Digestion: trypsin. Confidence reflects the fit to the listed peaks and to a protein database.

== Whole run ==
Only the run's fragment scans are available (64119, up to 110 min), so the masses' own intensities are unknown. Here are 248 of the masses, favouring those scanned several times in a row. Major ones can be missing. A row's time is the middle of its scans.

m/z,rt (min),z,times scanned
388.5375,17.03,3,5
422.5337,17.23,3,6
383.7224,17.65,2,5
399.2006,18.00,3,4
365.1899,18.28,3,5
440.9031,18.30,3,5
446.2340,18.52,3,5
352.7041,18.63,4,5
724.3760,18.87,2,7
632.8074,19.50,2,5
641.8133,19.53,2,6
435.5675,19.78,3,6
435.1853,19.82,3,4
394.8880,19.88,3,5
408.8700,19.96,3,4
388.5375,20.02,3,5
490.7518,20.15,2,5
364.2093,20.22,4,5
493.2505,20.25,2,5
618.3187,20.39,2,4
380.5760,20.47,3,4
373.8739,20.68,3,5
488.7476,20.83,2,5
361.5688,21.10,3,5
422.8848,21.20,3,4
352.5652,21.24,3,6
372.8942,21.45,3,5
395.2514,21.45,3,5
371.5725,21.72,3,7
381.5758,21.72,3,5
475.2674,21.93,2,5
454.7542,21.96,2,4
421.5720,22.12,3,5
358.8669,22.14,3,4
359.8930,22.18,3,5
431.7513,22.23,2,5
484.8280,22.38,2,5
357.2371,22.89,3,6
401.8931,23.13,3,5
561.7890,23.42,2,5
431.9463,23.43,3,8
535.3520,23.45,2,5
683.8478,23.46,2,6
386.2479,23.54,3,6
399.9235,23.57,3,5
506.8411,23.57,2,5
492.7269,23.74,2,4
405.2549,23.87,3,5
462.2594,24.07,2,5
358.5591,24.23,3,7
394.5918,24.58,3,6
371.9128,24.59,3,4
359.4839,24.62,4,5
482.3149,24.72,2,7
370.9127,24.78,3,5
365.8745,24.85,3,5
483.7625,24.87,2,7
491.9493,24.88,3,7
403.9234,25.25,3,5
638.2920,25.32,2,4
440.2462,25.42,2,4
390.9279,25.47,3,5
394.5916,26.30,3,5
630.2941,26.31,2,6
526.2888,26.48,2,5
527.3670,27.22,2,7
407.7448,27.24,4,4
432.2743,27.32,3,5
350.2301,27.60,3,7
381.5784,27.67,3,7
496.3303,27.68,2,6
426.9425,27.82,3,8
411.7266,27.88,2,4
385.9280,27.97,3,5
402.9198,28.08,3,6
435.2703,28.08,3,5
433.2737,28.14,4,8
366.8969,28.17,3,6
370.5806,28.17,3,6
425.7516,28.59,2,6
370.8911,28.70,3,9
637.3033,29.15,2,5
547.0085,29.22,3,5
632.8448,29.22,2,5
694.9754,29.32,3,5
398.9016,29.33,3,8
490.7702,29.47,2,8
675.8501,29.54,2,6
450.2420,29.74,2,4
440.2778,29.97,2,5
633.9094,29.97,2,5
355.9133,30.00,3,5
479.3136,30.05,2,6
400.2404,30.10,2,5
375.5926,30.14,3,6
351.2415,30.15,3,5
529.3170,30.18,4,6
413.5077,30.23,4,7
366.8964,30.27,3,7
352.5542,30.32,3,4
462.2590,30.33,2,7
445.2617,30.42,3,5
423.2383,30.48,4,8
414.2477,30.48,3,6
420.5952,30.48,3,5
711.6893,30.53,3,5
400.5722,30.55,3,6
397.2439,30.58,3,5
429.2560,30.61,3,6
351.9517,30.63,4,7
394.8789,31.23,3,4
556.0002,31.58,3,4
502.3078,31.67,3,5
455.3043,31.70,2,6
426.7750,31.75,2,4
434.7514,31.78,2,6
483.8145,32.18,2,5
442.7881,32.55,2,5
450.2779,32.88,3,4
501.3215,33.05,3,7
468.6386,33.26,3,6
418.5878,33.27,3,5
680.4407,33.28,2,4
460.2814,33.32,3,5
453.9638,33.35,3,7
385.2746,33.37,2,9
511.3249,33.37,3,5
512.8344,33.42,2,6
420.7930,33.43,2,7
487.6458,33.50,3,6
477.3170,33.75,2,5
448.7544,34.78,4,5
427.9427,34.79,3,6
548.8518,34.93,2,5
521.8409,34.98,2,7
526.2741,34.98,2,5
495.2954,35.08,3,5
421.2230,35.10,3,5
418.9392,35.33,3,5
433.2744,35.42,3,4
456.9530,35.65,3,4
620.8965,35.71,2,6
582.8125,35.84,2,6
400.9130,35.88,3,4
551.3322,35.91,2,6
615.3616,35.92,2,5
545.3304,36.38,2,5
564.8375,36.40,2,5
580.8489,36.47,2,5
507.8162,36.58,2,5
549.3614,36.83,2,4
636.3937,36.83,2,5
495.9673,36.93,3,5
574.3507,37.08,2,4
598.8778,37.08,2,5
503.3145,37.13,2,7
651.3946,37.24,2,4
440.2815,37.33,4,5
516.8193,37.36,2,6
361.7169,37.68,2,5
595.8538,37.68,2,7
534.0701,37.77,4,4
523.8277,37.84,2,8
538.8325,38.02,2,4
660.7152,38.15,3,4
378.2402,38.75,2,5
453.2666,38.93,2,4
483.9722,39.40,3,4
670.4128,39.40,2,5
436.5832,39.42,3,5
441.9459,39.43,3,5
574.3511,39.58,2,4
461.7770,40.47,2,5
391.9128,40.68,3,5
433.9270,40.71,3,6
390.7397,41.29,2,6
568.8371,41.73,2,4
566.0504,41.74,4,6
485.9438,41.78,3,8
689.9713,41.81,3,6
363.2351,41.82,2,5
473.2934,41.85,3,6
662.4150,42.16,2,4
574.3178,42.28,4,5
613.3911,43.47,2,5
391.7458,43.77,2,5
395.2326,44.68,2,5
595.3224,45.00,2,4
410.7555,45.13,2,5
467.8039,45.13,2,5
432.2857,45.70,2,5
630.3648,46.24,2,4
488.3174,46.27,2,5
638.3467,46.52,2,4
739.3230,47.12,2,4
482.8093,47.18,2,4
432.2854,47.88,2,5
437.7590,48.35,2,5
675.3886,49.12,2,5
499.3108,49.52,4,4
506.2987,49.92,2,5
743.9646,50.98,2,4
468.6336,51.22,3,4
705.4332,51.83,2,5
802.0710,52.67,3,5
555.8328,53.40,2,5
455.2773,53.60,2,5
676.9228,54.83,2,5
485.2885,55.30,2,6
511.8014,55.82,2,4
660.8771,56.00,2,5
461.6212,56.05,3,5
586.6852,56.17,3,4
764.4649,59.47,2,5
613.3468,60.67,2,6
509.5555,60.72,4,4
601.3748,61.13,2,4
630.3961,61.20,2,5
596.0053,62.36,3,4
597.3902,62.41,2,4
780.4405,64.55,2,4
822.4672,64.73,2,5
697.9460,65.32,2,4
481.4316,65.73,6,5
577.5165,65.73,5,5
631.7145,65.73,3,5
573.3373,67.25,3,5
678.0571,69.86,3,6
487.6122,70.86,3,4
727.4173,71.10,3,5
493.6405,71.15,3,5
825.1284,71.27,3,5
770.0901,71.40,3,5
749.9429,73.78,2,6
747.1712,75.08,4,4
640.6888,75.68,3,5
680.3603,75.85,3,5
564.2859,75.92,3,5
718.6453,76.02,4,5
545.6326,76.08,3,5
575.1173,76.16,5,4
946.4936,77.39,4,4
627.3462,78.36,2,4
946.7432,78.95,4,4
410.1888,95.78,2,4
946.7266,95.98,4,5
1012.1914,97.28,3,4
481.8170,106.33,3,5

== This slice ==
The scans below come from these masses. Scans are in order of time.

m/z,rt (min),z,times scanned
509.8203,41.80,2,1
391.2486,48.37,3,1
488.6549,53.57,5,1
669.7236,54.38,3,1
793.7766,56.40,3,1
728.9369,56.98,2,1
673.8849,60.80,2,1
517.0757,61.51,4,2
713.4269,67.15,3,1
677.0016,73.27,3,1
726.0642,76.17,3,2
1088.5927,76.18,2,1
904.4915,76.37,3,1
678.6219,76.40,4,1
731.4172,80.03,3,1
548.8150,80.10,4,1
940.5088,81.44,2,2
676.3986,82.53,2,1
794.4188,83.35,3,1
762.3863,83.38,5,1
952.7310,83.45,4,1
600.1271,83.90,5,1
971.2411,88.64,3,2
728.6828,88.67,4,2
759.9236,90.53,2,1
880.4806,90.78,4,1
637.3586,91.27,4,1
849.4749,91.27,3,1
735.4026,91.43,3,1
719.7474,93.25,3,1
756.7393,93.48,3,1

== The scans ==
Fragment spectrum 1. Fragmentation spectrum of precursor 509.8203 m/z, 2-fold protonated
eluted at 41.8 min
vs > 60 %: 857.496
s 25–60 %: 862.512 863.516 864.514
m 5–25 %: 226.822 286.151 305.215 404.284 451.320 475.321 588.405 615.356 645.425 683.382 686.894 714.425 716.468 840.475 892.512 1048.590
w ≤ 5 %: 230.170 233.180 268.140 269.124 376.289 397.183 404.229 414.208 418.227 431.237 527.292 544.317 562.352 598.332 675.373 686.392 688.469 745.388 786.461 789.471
Likeliest peptide: [TMTpro]-VALGAQR
Match probability: 0.99
Peak assignments: 431.237 is y4, 544.317 is y5, 615.356 is y6, 404.284 is b1, 475.321 is b2, 588.405 is b3, 645.425 is b4, 716.468 is b5, 286.151 is y2-17, 414.208 is y4-17, 527.292 is y5-17, 598.332 is y6-17, 376.289 is a1, 688.469 is a5, 305.215 is cleaved tag

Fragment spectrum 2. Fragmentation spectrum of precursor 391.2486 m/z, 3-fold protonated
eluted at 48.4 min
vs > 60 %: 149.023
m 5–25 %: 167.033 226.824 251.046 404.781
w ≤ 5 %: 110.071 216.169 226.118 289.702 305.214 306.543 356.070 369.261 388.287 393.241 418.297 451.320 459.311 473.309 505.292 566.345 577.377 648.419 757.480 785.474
Likeliest peptide: no peptide assigned

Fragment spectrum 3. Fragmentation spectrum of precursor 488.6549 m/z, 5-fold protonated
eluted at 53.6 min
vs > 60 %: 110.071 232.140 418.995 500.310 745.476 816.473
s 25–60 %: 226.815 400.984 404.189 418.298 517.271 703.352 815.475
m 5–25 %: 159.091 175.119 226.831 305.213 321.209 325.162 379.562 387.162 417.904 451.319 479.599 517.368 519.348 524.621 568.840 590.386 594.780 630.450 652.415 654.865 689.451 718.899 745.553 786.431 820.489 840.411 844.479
Likeliest peptide: [TMTpro]-FK[TMTpro]DHN[Deamidated]GQYHWINDR
Match probability: 0.98
Peak assignments: 175.119 is y1, 404.189 is y3, 517.271 is y4, 703.352 is y5, 840.411 is y6, 594.780 is y9^2, 500.310 is b3^2, 568.840 is b4^2, 379.562 is b4^3, 417.904 is b5^3, 654.865 is b6^2, 718.899 is b7^2, 479.599 is b7^3, 387.162 is y3-17, 110.071 is immonium H, 159.091 is immonium W, 305.213 is cleaved tag

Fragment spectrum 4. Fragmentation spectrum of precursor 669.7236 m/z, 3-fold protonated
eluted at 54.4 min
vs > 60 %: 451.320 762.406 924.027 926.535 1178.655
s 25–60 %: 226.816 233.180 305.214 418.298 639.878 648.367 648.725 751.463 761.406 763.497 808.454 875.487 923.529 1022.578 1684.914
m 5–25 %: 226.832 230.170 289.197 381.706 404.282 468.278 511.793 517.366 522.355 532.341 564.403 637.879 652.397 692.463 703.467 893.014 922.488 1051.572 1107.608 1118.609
Likeliest peptide: [TMTpro]-VISVQEM[Oxidation]HAQIK[TMTpro]
Match probability: 0.99
Peak assignments: 451.320 is y1, 564.403 is y2, 692.463 is y3, 763.497 is y4, 404.282 is b1, 517.366 is b2, 703.467 is b4, 1107.608 is b7, 305.214 is cleaved tag
Likely interfering peptide: [TMTpro]-GASQNIIPSSTGAAK[TMTpro]/3 at m/z 670.72, with 522.355 is y2, 648.367 is b4, 751.463 is y5, 762.406 is b5, 875.487 is b6, 1022.578 is y8

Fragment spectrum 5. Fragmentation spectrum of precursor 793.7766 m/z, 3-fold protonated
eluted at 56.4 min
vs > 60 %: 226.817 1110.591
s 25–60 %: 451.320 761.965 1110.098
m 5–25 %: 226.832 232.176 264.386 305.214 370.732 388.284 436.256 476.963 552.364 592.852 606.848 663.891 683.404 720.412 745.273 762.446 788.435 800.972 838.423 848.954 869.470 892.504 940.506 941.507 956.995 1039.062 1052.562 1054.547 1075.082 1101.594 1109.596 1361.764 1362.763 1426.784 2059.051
Likeliest peptide: [TMTpro]-MTENK[TMTpro]INAGEMTK[TMTpro]
Match probability: 0.99
Peak assignments: 451.320 is y1, 552.364 is y2, 683.404 is y3, 869.470 is y5, 940.506 is y6, 1054.547 is y7, 436.256 is b1, 606.848 is b5^2, 720.412 is b7^2, 848.954 is b10^2, 305.214 is cleaved tag, 941.507 is y6 iso1

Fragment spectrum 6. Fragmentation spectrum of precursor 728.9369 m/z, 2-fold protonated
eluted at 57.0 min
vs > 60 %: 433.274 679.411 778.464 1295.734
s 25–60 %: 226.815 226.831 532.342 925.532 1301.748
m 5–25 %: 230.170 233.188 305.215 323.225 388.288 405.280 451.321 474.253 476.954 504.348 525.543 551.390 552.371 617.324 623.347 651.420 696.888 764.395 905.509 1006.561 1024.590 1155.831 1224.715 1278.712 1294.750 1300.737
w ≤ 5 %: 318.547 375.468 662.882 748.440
Likeliest peptide: [TMTpro]-QVFPETK[TMTpro]
Match probability: 0.99
Peak assignments: 451.321 is y1, 552.371 is y2, 778.464 is y4, 925.532 is y5, 433.274 is b1, 532.342 is b2, 679.411 is b3, 905.509 is b5, 1006.561 is b6, 405.280 is a1, 504.348 is a2, 651.420 is a3, 305.215 is cleaved tag

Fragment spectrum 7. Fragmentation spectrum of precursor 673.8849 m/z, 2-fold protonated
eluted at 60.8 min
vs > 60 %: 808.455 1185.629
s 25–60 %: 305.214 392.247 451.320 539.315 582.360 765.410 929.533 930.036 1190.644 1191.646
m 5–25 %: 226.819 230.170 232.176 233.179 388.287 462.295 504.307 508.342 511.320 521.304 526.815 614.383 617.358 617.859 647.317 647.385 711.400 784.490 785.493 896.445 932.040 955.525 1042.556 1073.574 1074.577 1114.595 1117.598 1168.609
Likeliest peptide: [TMTpro]-STGNTMK[TMTpro]
Match probability: 0.30
Also possible: another sequence or form (0.70)
Peak assignments: 451.320 is y1, 582.360 is y2, 955.525 is y6, 392.247 is b1, 765.410 is b5, 896.445 is b6, 305.214 is cleaved tag

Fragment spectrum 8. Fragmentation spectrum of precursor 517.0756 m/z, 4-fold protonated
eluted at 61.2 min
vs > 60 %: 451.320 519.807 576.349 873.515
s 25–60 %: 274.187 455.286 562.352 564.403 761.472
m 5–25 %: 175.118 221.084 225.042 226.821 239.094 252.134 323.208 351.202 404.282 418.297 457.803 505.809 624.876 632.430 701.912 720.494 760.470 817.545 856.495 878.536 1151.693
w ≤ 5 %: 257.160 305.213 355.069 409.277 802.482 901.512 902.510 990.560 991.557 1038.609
Likeliest peptide: [TMTpro]-K[TMTpro]GDELPPGVIK[TMTpro]
Match probability: 0.99
Peak assignments: 451.320 is y1, 564.403 is y2, 720.494 is y4, 817.545 is y5, 409.277 is y5^2, 457.803 is y6^2, 455.286 is b3^2, 1038.609 is b4, 519.807 is b4^2, 1151.693 is b5, 576.349 is b5^2, 624.876 is b6^2, 701.912 is b8^2, 252.134 is internal PPG, 351.202 is internal PPGV, 305.213 is cleaved tag

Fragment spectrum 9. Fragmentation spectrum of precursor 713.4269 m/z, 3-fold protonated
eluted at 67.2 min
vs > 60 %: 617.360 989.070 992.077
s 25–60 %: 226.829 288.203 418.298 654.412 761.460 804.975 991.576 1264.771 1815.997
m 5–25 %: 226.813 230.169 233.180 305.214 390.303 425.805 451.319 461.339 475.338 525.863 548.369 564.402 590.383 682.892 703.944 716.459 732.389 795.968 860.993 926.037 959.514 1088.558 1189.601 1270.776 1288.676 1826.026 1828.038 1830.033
Likeliest peptide: [TMTpro]-IK[TMTpro]VTEQVDSIEIR
Match probability: 0.99
Peak assignments: 288.203 is y2, 617.360 is y5, 732.389 is y6, 959.514 is y8, 1088.558 is y9, 1189.601 is y10, 1288.676 is y11, 860.993 is y12^2, 418.298 is b1, 425.805 is b2^2, 475.338 is b3^2, 525.863 is b4^2, 590.383 is b5^2, 654.412 is b6^2, 703.944 is b7^2, 761.460 is b8^2, 804.975 is b9^2, 926.037 is b11^2, 795.968 is b9-18^2, 390.303 is a1, 305.214 is cleaved tag

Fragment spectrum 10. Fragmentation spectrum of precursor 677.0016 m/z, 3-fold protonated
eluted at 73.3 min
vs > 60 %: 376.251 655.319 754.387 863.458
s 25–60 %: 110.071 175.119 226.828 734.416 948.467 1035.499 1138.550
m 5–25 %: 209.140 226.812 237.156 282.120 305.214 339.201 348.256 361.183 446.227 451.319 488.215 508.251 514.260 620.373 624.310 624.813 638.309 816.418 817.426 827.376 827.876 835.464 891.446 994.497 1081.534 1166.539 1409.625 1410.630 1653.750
Likeliest peptide: [TMTpro]-APFGGEMSGHVFFADR
Match probability: 0.99
Peak assignments: 175.119 is y1, 361.183 is y3, 508.251 is y4, 655.319 is y5, 754.387 is y6, 891.446 is y7, 446.227 is y7^2, 948.467 is y8, 1035.499 is y9, 1166.539 is y10, 1409.625 is y13, 1653.750 is y15, 827.376 is y15^2, 376.251 is b1, 620.373 is b3, 734.416 is b5, 863.458 is b6, 994.497 is b7, 1081.534 is b8, 1138.550 is b9, 638.309 is b10^2, 348.256 is a1, 835.464 is a6, 282.120 is internal SGH, 488.215 is internal PFGGE, 110.071 is immonium H, 305.214 is cleaved tag, 827.876 is y15^2 iso1, 1410.630 is y13 iso1

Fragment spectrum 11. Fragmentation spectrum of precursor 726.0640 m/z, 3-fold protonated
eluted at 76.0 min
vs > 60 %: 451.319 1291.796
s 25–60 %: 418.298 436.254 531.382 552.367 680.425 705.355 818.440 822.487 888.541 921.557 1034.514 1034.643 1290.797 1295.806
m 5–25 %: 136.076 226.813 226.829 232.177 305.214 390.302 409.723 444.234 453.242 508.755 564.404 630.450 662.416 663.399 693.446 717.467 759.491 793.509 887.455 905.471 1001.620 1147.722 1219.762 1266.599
Likeliest peptide: [TMTpro]-MPGDLSEYSVIQTK[TMTpro]
Match probability: 0.99
Peak assignments: 451.319 is y1, 552.367 is y2, 680.425 is y3, 793.509 is y4, 436.254 is b1, 705.355 is b4, 818.440 is b5, 905.471 is b6, 1034.514 is b7, 662.416 is y3-18, 663.399 is y3-17, 887.455 is b6-18, 1266.599 is b9-18, 136.076 is immonium Y, 305.214 is cleaved tag

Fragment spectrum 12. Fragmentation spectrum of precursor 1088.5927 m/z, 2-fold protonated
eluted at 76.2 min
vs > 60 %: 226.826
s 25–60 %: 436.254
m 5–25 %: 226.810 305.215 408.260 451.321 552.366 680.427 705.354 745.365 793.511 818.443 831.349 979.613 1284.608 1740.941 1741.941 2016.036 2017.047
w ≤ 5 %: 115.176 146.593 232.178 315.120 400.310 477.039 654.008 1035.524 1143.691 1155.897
The same neutral mass as scan 11, at another charge and at about the same time. The peaks in common include that scan's b1, b4, b5, y1, y2, y3 and y4.
Likeliest peptide: [TMTpro]-MPGDLSEYSVIQTK[TMTpro]
Match probability: 0.99
Peak assignments: 451.321 is y1, 552.366 is y2, 680.427 is y3, 793.511 is y4, 979.613 is y6, 1740.941 is y13, 436.254 is b1, 705.354 is b4, 818.443 is b5, 1284.608 is b9, 408.260 is a1, 305.215 is cleaved tag

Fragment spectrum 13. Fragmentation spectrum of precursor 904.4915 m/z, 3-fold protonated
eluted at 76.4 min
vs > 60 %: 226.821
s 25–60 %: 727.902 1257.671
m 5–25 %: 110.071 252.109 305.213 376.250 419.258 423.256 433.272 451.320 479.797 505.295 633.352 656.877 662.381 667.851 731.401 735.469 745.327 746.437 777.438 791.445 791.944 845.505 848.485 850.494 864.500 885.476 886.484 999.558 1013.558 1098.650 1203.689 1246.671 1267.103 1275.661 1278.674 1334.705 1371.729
Likeliest peptide: [TMTpro]-AEAGIVISASHNPFYDNGIK[TMTpro]
Match probability: 0.99
Peak assignments: 451.320 is y1, 735.469 is y4, 850.494 is y5, 1013.558 is y6, 1257.671 is y8, 1371.729 is y9, 376.250 is b1, 505.295 is b2, 633.352 is b4, 746.437 is b5, 845.505 is b6, 1203.689 is b10, 727.902 is b12^2, 1098.650 is b9-18, 110.071 is immonium H, 305.213 is cleaved tag

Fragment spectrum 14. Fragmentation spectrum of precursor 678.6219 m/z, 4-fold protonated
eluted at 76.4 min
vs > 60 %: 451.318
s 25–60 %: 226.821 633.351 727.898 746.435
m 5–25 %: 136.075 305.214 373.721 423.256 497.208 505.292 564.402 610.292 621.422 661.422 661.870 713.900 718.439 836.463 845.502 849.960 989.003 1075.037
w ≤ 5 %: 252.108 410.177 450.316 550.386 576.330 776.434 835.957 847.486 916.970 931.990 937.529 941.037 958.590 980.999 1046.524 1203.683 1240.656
The same neutral mass as scan 13, at another charge and at about the same time. Shared peaks include that scan's b2, b4, b5, b6, b10, b12^2 and y1.
Likeliest peptide: [TMTpro]-AEAGIVISASHNPFYDNGIK[TMTpro]
Match probability: 0.99
Peak assignments: 451.318 is y1, 564.402 is y2, 621.422 is y3, 505.292 is b2, 576.330 is b3, 633.351 is b4, 746.435 is b5, 845.502 is b6, 958.590 is b7, 1203.683 is b10, 727.898 is b12^2, 849.960 is b14^2, 989.003 is b16^2, 718.439 is y4-17, 1240.656 is y8-17, 661.870 is b11-18^2, 252.108 is internal HN, 410.177 is internal ASHN, 136.075 is immonium Y, 305.214 is cleaved tag

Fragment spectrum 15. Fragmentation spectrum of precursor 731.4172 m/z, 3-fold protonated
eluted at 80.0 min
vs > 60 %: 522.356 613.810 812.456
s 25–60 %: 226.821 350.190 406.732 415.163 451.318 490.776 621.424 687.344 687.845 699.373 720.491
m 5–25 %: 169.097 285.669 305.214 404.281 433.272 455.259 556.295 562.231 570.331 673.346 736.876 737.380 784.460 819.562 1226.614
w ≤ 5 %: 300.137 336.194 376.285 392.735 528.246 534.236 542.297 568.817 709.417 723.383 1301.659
Likeliest peptide: [TMTpro]-QHELPAMDFVVVAK[TMTpro]
Match probability: 0.99
Peak assignments: 451.318 is y1, 522.356 is y2, 621.424 is y3, 720.491 is y4, 819.562 is y5, 433.272 is b1, 570.331 is b2, 285.669 is b2^2, 699.373 is b3, 350.190 is b3^2, 812.456 is b4, 406.732 is b4^2, 455.259 is b5^2, 490.776 is b6^2, 556.295 is b7^2, 1226.614 is b8, 613.810 is b8^2, 687.344 is b9^2, 736.876 is b10^2, 784.460 is a4, 169.097 is internal PA, 300.137 is internal PAM, 415.163 is internal PAMD, 562.231 is internal PAMDF, 305.214 is cleaved tag, 687.845 is b9^2 iso1, 737.380 is b10^2 iso1

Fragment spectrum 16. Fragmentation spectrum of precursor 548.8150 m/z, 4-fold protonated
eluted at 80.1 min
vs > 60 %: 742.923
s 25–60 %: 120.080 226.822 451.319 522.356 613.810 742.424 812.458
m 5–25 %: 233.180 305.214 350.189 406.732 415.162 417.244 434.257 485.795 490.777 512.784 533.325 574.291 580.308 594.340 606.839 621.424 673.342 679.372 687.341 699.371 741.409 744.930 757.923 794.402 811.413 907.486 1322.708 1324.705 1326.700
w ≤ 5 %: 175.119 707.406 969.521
The same neutral mass as scan 15, at another charge and at about the same time. The peaks in common include scan 15's b4, b4^2, b6^2, b8^2, b9^2, y1, y2 and y3.
Likeliest peptide: [TMTpro]-QHELPAMDFVVVAK[TMTpro]
Match probability: 0.99
Peak assignments: 451.319 is y1, 522.356 is y2, 621.424 is y3, 699.371 is b3, 350.189 is b3^2, 812.458 is b4, 406.732 is b4^2, 490.777 is b6^2, 613.810 is b8^2, 687.341 is b9^2, 415.162 is internal PAMD, 120.080 is immonium F, 305.214 is cleaved tag

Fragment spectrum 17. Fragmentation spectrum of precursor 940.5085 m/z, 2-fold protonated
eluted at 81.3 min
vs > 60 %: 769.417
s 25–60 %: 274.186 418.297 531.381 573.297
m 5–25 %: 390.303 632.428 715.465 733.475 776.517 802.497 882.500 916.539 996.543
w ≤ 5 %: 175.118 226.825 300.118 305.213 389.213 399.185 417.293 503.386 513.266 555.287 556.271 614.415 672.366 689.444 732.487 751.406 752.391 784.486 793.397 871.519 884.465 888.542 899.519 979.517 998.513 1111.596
Likeliest peptide: [TMTpro]-LLTTC[Trioxidation]NIPVPSDVR
Match probability: 0.90
Peak assignments: 175.118 is y1, 274.186 is y2, 389.213 is y3, 573.297 is y5, 672.366 is y6, 769.417 is y7, 882.500 is y8, 996.543 is y9, 418.297 is b1, 531.381 is b2, 632.428 is b3, 733.475 is b4, 884.465 is b5, 998.513 is b6, 1111.596 is b7, 555.287 is y5-18, 556.271 is y5-17, 751.406 is y7-18, 752.391 is y7-17, 979.517 is y9-17, 614.415 is b3-18, 715.465 is b4-18, 390.303 is a1, 503.386 is a2, 300.118 is internal PSD, 399.185 is internal VPSD, 305.213 is cleaved tag

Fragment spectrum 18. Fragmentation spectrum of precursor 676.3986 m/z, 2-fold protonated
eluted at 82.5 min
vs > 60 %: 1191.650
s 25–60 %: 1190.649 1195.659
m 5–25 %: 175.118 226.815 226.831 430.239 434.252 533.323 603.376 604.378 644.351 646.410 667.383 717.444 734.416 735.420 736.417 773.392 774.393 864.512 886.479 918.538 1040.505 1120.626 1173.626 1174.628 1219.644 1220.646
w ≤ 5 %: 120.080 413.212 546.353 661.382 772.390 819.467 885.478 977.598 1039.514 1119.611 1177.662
Likeliest peptide: [TMTpro]-EVIAFLAER
Match probability: 0.99
Peak assignments: 175.118 is y1, 819.467 is y7, 918.538 is y8, 434.252 is b1, 533.323 is b2, 646.410 is b3, 717.444 is b4, 864.512 is b5, 977.598 is b6, 120.080 is immonium F

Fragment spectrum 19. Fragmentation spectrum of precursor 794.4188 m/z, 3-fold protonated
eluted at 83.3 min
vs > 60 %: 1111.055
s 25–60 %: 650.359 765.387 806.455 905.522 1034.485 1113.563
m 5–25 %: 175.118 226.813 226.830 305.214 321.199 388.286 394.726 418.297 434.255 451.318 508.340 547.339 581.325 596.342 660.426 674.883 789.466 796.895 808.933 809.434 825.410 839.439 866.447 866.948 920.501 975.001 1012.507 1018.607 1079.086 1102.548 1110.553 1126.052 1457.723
Likeliest peptide: [TMTpro]-ELIEMLASRPGDDYQLAR
Match probability: 0.99
Peak assignments: 175.118 is y1, 650.359 is y5, 765.387 is y6, 1034.485 is y9, 796.895 is y14^2, 434.255 is b1, 547.339 is b2, 660.426 is b3, 789.466 is b4, 920.501 is b5, 808.933 is b12^2, 866.447 is b13^2, 305.214 is cleaved tag, 809.434 is b12^2 iso1, 866.948 is b13^2 iso1

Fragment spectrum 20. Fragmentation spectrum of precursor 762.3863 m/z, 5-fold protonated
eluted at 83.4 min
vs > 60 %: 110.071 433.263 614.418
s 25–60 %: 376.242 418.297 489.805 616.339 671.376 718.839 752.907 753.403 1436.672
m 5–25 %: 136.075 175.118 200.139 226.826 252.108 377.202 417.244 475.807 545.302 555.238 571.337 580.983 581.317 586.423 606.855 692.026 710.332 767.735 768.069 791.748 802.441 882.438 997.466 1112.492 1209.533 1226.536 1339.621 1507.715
Likeliest peptide: [TMTpro]-LPVHNIYAEYVHFADLNAPLNDDEHAQLER
Match probability: 0.99
Peak assignments: 175.118 is y1, 417.244 is y3, 545.302 is y4, 616.339 is y5, 753.403 is y6, 377.202 is y6^2, 882.438 is y7, 997.466 is y8, 1112.492 is y9, 1226.536 is y10, 1339.621 is y11, 1436.672 is y12, 718.839 is y12^2, 1507.715 is y13, 418.297 is b1, 614.418 is b3, 376.242 is b4^2, 433.263 is b5^2, 489.805 is b6^2, 571.337 is b7^2, 606.855 is b8^2, 671.376 is b9^2, 752.907 is b10^2, 802.441 is b11^2, 580.983 is b12^3, 692.026 is b15^3, 767.735 is b17^3, 710.332 is y12-17^2, 586.423 is a3, 252.108 is internal HN, 555.238 is internal PLNDD, 110.071 is immonium H, 136.075 is immonium Y, 581.317 is b12^3 iso1, 768.069 is b17^3 iso1

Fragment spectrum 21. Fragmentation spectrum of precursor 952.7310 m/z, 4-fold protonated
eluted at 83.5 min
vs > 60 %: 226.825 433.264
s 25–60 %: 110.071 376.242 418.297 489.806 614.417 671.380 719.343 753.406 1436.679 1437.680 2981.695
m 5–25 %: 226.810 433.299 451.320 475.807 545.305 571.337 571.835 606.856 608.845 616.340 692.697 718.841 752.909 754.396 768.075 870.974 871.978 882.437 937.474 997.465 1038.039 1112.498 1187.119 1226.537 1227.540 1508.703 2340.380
The same neutral mass as scan 20, at another charge and at about the same time. Recurring here: scan 20's y5, y6, y7, y8, y9, y10, y12 and y12^2.
Likeliest peptide: [TMTpro]-LPVHNIYAEYVHFADLNAPLNDDEHAQLER
Match probability: 0.99
Peak assignments: 545.305 is y4, 616.340 is y5, 753.406 is y6, 882.437 is y7, 997.465 is y8, 1112.498 is y9, 1226.537 is y10, 1436.679 is y12, 718.841 is y12^2, 418.297 is b1, 614.417 is b3, 376.242 is b4^2, 433.264 is b5^2, 489.806 is b6^2, 571.337 is b7^2, 606.856 is b8^2, 671.380 is b9^2, 752.909 is b10^2, 870.974 is b12^2, 110.071 is immonium H, 571.835 is b7^2 iso1, 719.343 is y12^2 iso1, 1227.540 is y10 iso1, 1437.680 is y12 iso1

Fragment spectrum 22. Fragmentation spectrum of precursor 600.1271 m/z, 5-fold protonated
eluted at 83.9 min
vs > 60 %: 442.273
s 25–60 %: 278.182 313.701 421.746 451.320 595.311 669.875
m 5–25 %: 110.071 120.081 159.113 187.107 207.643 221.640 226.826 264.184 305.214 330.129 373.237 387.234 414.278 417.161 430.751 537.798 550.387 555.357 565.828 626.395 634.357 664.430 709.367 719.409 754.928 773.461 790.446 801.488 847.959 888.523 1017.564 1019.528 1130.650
Likeliest peptide: [TMTpro]-HLAFSVDDIDAAVAHLESHNVK[TMTpro]
Match probability: 0.99
Peak assignments: 451.320 is y1, 550.387 is y2, 664.430 is y3, 801.488 is y4, 888.523 is y5, 1017.564 is y6, 1130.650 is y7, 565.828 is y7^2, 634.357 is y8^2, 669.875 is y9^2, 719.409 is y10^2, 754.928 is y11^2, 790.446 is y12^2, 847.959 is y13^2, 1019.528 is y16^2, 442.273 is b1, 221.640 is b1^2, 555.357 is b2, 278.182 is b2^2, 626.395 is b3, 313.701 is b3^2, 773.461 is b4, 387.234 is b4^2, 430.751 is b5^2, 537.798 is b7^2, 595.311 is b8^2, 709.367 is b10^2, 421.746 is b5-18^2, 414.278 is a1, 159.113 is internal SV-28, 187.107 is internal SV, 330.129 is internal VDD, 417.161 is internal SVDD, 110.071 is immonium H, 120.081 is immonium F, 305.214 is cleaved tag

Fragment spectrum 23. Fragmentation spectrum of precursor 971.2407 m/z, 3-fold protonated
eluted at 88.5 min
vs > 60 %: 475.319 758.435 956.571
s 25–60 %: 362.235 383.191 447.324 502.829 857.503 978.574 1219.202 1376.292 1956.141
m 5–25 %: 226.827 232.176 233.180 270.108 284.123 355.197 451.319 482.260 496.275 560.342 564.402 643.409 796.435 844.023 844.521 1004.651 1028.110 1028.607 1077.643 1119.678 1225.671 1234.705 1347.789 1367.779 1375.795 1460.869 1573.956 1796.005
Likeliest peptide: [TMTpro]-GLPADVVPGDILLLDDGRVQLK[TMTpro]
Match probability: 0.99
Peak assignments: 451.319 is y1, 564.402 is y2, 1004.651 is y6, 502.829 is y6^2, 1119.678 is y7, 560.342 is y7^2, 1234.705 is y8, 1347.789 is y9, 1460.869 is y10, 1573.956 is y11, 844.023 is y12^2, 1956.141 is y15, 978.574 is y15^2, 1028.110 is y16^2, 1077.643 is y17^2, 1219.202 is y20^2, 362.235 is b1, 475.319 is b2, 643.409 is b4, 758.435 is b5, 857.503 is b6, 956.571 is b7, 1225.671 is b10, 447.324 is a2, 270.108 is internal PGD, 284.123 is internal PAD, 383.191 is internal PADV, 482.260 is internal PADVV, 496.275 is internal PGDIL, 844.521 is y12^2 iso1, 1028.607 is y16^2 iso1

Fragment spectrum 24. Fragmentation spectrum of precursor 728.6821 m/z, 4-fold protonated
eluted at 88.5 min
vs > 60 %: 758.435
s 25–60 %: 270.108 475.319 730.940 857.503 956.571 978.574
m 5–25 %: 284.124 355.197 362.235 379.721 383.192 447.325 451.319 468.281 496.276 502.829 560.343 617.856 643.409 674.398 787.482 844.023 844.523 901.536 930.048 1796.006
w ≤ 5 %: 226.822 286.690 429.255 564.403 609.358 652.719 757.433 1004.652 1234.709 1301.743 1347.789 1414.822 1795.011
The same neutral mass as scan 23, at another charge and at about the same time. Shared peaks include that scan's y2, y6, y6^2, y7^2, y8, y9, y12^2 and y15^2.
Likeliest peptide: [TMTpro]-GLPADVVPGDILLLDDGRVQLK[TMTpro]
Match probability: 0.99
Peak assignments: 451.319 is y1, 564.403 is y2, 1004.652 is y6, 502.829 is y6^2, 560.343 is y7^2, 1234.709 is y8, 617.856 is y8^2, 1347.789 is y9, 674.398 is y9^2, 730.940 is y10^2, 787.482 is y11^2, 844.023 is y12^2, 901.536 is y13^2, 930.048 is y14^2, 978.574 is y15^2, 652.719 is y15^3, 362.235 is b1, 475.319 is b2, 643.409 is b4, 758.435 is b5, 857.503 is b6, 956.571 is b7, 447.325 is a2, 270.108 is internal PGD, 284.124 is internal PAD, 383.192 is internal PADV, 496.276 is internal PGDIL, 609.358 is internal PGDILL, 844.523 is y12^2 iso1

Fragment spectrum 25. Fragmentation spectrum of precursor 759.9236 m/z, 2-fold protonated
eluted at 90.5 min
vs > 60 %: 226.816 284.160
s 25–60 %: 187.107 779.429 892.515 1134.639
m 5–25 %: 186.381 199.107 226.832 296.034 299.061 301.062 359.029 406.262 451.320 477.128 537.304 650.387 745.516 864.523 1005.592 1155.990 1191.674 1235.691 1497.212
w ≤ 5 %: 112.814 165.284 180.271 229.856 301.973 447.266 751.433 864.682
Likeliest peptide: [TMTpro]-TMLELLETPPA
Match probability: 0.99
Peak assignments: 187.107 is y2, 284.160 is y3, 406.262 is b1, 537.304 is b2, 650.387 is b3, 779.429 is b4, 892.515 is b5, 1005.592 is b6, 1134.639 is b7, 1235.691 is b8, 751.433 is a4, 864.523 is a5, 199.107 is internal TP

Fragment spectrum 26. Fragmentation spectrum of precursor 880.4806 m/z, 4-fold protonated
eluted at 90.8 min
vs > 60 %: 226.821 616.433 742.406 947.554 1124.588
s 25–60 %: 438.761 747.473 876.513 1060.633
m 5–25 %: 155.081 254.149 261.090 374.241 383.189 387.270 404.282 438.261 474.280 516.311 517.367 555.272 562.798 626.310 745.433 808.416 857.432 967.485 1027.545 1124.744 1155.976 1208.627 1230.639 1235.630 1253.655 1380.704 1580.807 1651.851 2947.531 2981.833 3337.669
Likeliest peptide: [TMTpro]-VLVMEALPGVPLSQEASLQQPGIDPEEVIR
Match probability: 0.99
Peak assignments: 387.270 is y3, 516.311 is y4, 742.406 is y6, 857.432 is y7, 1027.545 is y9, 1124.588 is y10, 562.798 is y10^2, 1380.704 is y12, 1580.807 is y14, 1651.851 is y15, 404.282 is b1, 517.367 is b2, 616.433 is b3, 747.473 is b4, 876.513 is b5, 947.554 is b6, 1060.633 is b7, 1235.630 is y11-17, 155.081 is internal PG, 254.149 is internal PGV, 261.090 is internal ME, 383.189 is internal PGID, 555.272 is internal PLSQE, 626.310 is internal PLSQEA

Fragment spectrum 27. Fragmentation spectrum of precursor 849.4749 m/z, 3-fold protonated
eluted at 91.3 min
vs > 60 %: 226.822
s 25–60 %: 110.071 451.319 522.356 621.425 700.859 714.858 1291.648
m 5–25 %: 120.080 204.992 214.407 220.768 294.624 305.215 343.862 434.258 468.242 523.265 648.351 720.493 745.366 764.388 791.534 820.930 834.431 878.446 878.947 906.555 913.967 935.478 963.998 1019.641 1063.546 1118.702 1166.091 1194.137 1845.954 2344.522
Likeliest peptide: [TMTpro]-EVDWTQLDHVIDAVVAK[TMTpro]
Match probability: 0.99
Peak assignments: 451.319 is y1, 522.356 is y2, 621.425 is y3, 720.493 is y4, 791.534 is y5, 906.555 is y6, 1019.641 is y7, 1118.702 is y8, 434.258 is b1, 648.351 is b3, 834.431 is b4, 935.478 is b5, 1063.546 is b6, 1291.648 is b8, 714.858 is b9^2, 764.388 is b10^2, 820.930 is b11^2, 878.446 is b12^2, 913.967 is b13^2, 110.071 is immonium H, 305.215 is cleaved tag

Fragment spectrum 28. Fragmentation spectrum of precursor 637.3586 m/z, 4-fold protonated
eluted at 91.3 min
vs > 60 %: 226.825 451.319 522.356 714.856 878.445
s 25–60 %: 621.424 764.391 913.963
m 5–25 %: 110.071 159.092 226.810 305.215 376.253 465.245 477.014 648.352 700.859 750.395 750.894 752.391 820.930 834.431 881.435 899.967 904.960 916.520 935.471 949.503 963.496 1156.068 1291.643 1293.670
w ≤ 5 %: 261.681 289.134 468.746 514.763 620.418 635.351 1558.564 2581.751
Same neutral mass as scan 27, in a different charge state and at about the same time. Shared peaks include scan 27's b9^2, b10^2, b11^2, b12^2, b13^2, y1, y2 and y3.
Likeliest peptide: [TMTpro]-EVDWTQLDHVIDAVVAK[TMTpro]
Match probability: 0.99
Peak assignments: 451.319 is y1, 522.356 is y2, 261.681 is y2^2, 621.424 is y3, 648.352 is b3, 834.431 is b4, 935.471 is b5, 1291.643 is b8, 714.856 is b9^2, 764.391 is b10^2, 820.930 is b11^2, 878.445 is b12^2, 913.963 is b13^2, 963.496 is b14^2, 904.960 is b13-18^2, 465.245 is internal LDHV, 110.071 is immonium H, 159.092 is immonium W, 305.215 is cleaved tag

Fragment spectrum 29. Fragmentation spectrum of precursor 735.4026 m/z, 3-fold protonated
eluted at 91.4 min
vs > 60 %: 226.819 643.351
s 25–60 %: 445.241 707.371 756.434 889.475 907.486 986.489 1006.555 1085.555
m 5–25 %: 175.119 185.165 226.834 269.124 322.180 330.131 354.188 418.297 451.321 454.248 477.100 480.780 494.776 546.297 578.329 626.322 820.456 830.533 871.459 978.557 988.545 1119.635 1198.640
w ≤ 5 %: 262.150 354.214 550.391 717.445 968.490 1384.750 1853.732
Likeliest peptide: [TMTpro]-LC[Carbamidomethyl]ELSVIVDDLPGNLSR
Match probability: 0.99
Peak assignments: 175.119 is y1, 262.150 is y2, 546.297 is y5, 643.351 is y6, 322.180 is y6^2, 756.434 is y7, 871.459 is y8, 986.489 is y9, 1085.555 is y10, 1198.640 is y11, 1384.750 is y13, 418.297 is b1, 578.329 is b2, 707.371 is b3, 820.456 is b4, 907.486 is b5, 1006.555 is b6, 1119.635 is b7, 626.322 is y6-17, 889.475 is b5-18, 988.545 is b6-18, 978.557 is a6, 269.124 is internal PGN, 330.131 is internal VDD

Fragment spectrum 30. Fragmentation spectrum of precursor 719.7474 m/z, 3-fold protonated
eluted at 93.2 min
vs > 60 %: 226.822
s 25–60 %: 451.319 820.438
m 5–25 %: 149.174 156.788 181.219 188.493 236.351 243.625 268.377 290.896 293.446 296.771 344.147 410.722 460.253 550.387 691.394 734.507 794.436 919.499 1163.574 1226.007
Likeliest peptide: [TMTpro]-LSDAEVDELFALVK[TMTpro]
Match probability: 0.99
Peak assignments: 451.319 is y1, 550.387 is y2, 734.507 is y4, 691.394 is b4, 820.438 is b5, 919.499 is b6, 1163.574 is b8, 344.147 is internal EVD

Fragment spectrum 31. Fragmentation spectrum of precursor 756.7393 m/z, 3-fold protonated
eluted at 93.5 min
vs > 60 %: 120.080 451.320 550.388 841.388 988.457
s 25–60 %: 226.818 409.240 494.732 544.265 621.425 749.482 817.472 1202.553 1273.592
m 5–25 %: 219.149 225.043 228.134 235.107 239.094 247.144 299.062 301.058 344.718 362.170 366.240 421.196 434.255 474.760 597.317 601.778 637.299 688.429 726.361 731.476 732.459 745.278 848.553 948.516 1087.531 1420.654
Likeliest peptide: [TMTpro]-EYEDFVDAFVQAVK[TMTpro]
Match probability: 0.99
Peak assignments: 451.320 is y1, 550.388 is y2, 621.425 is y3, 749.482 is y4, 848.553 is y5, 434.255 is b1, 597.317 is b2, 726.361 is b3, 841.388 is b4, 988.457 is b5, 1087.531 is b6, 1202.553 is b7, 1273.592 is b8, 1420.654 is b9, 731.476 is y4-18, 732.459 is y4-17, 219.149 is internal FV-28, 228.134 is internal VQ, 247.144 is internal FV, 362.170 is internal DFV, 120.080 is immonium F

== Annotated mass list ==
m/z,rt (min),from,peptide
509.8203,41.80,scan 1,[TMTpro]-VALGAQR
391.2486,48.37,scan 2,unassigned
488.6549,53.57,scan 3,[TMTpro]-FK[TMTpro]DHN[Deamidated]GQYHWINDR
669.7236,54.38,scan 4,[TMTpro]-VISVQEM[Oxidation]HAQIK[TMTpro]
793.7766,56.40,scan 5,[TMTpro]-MTENK[TMTpro]INAGEMTK[TMTpro]
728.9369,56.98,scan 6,[TMTpro]-QVFPETK[TMTpro]
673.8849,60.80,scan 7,[TMTpro]-STGNTMK[TMTpro] (only a guess)
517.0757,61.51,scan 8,[TMTpro]-K[TMTpro]GDELPPGVIK[TMTpro]
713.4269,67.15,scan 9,[TMTpro]-IK[TMTpro]VTEQVDSIEIR
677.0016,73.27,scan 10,[TMTpro]-APFGGEMSGHVFFADR
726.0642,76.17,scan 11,[TMTpro]-MPGDLSEYSVIQTK[TMTpro]
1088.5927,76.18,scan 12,[TMTpro]-MPGDLSEYSVIQTK[TMTpro]
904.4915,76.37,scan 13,[TMTpro]-AEAGIVISASHNPFYDNGIK[TMTpro]
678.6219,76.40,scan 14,[TMTpro]-AEAGIVISASHNPFYDNGIK[TMTpro]
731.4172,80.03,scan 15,[TMTpro]-QHELPAMDFVVVAK[TMTpro]
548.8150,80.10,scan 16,[TMTpro]-QHELPAMDFVVVAK[TMTpro]
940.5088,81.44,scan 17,[TMTpro]-LLTTC[Trioxidation]NIPVPSDVR
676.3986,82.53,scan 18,[TMTpro]-EVIAFLAER
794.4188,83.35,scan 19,[TMTpro]-ELIEMLASRPGDDYQLAR
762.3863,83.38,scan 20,[TMTpro]-LPVHNIYAEYVHFADLNAPLNDDEHAQLER
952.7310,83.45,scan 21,[TMTpro]-LPVHNIYAEYVHFADLNAPLNDDEHAQLER
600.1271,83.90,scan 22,[TMTpro]-HLAFSVDDIDAAVAHLESHNVK[TMTpro]
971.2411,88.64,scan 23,[TMTpro]-GLPADVVPGDILLLDDGRVQLK[TMTpro]
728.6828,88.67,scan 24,[TMTpro]-GLPADVVPGDILLLDDGRVQLK[TMTpro]
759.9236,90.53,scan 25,[TMTpro]-TMLELLETPPA
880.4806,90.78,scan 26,[TMTpro]-VLVMEALPGVPLSQEASLQQPGIDPEEVIR
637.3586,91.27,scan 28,[TMTpro]-EVDWTQLDHVIDAVVAK[TMTpro]
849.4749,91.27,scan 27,[TMTpro]-EVDWTQLDHVIDAVVAK[TMTpro]
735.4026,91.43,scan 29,[TMTpro]-LC[Carbamidomethyl]ELSVIVDDLPGNLSR
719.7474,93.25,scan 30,[TMTpro]-LSDAEVDELFALVK[TMTpro]
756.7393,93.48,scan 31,[TMTpro]-EYEDFVDAFVQAVK[TMTpro]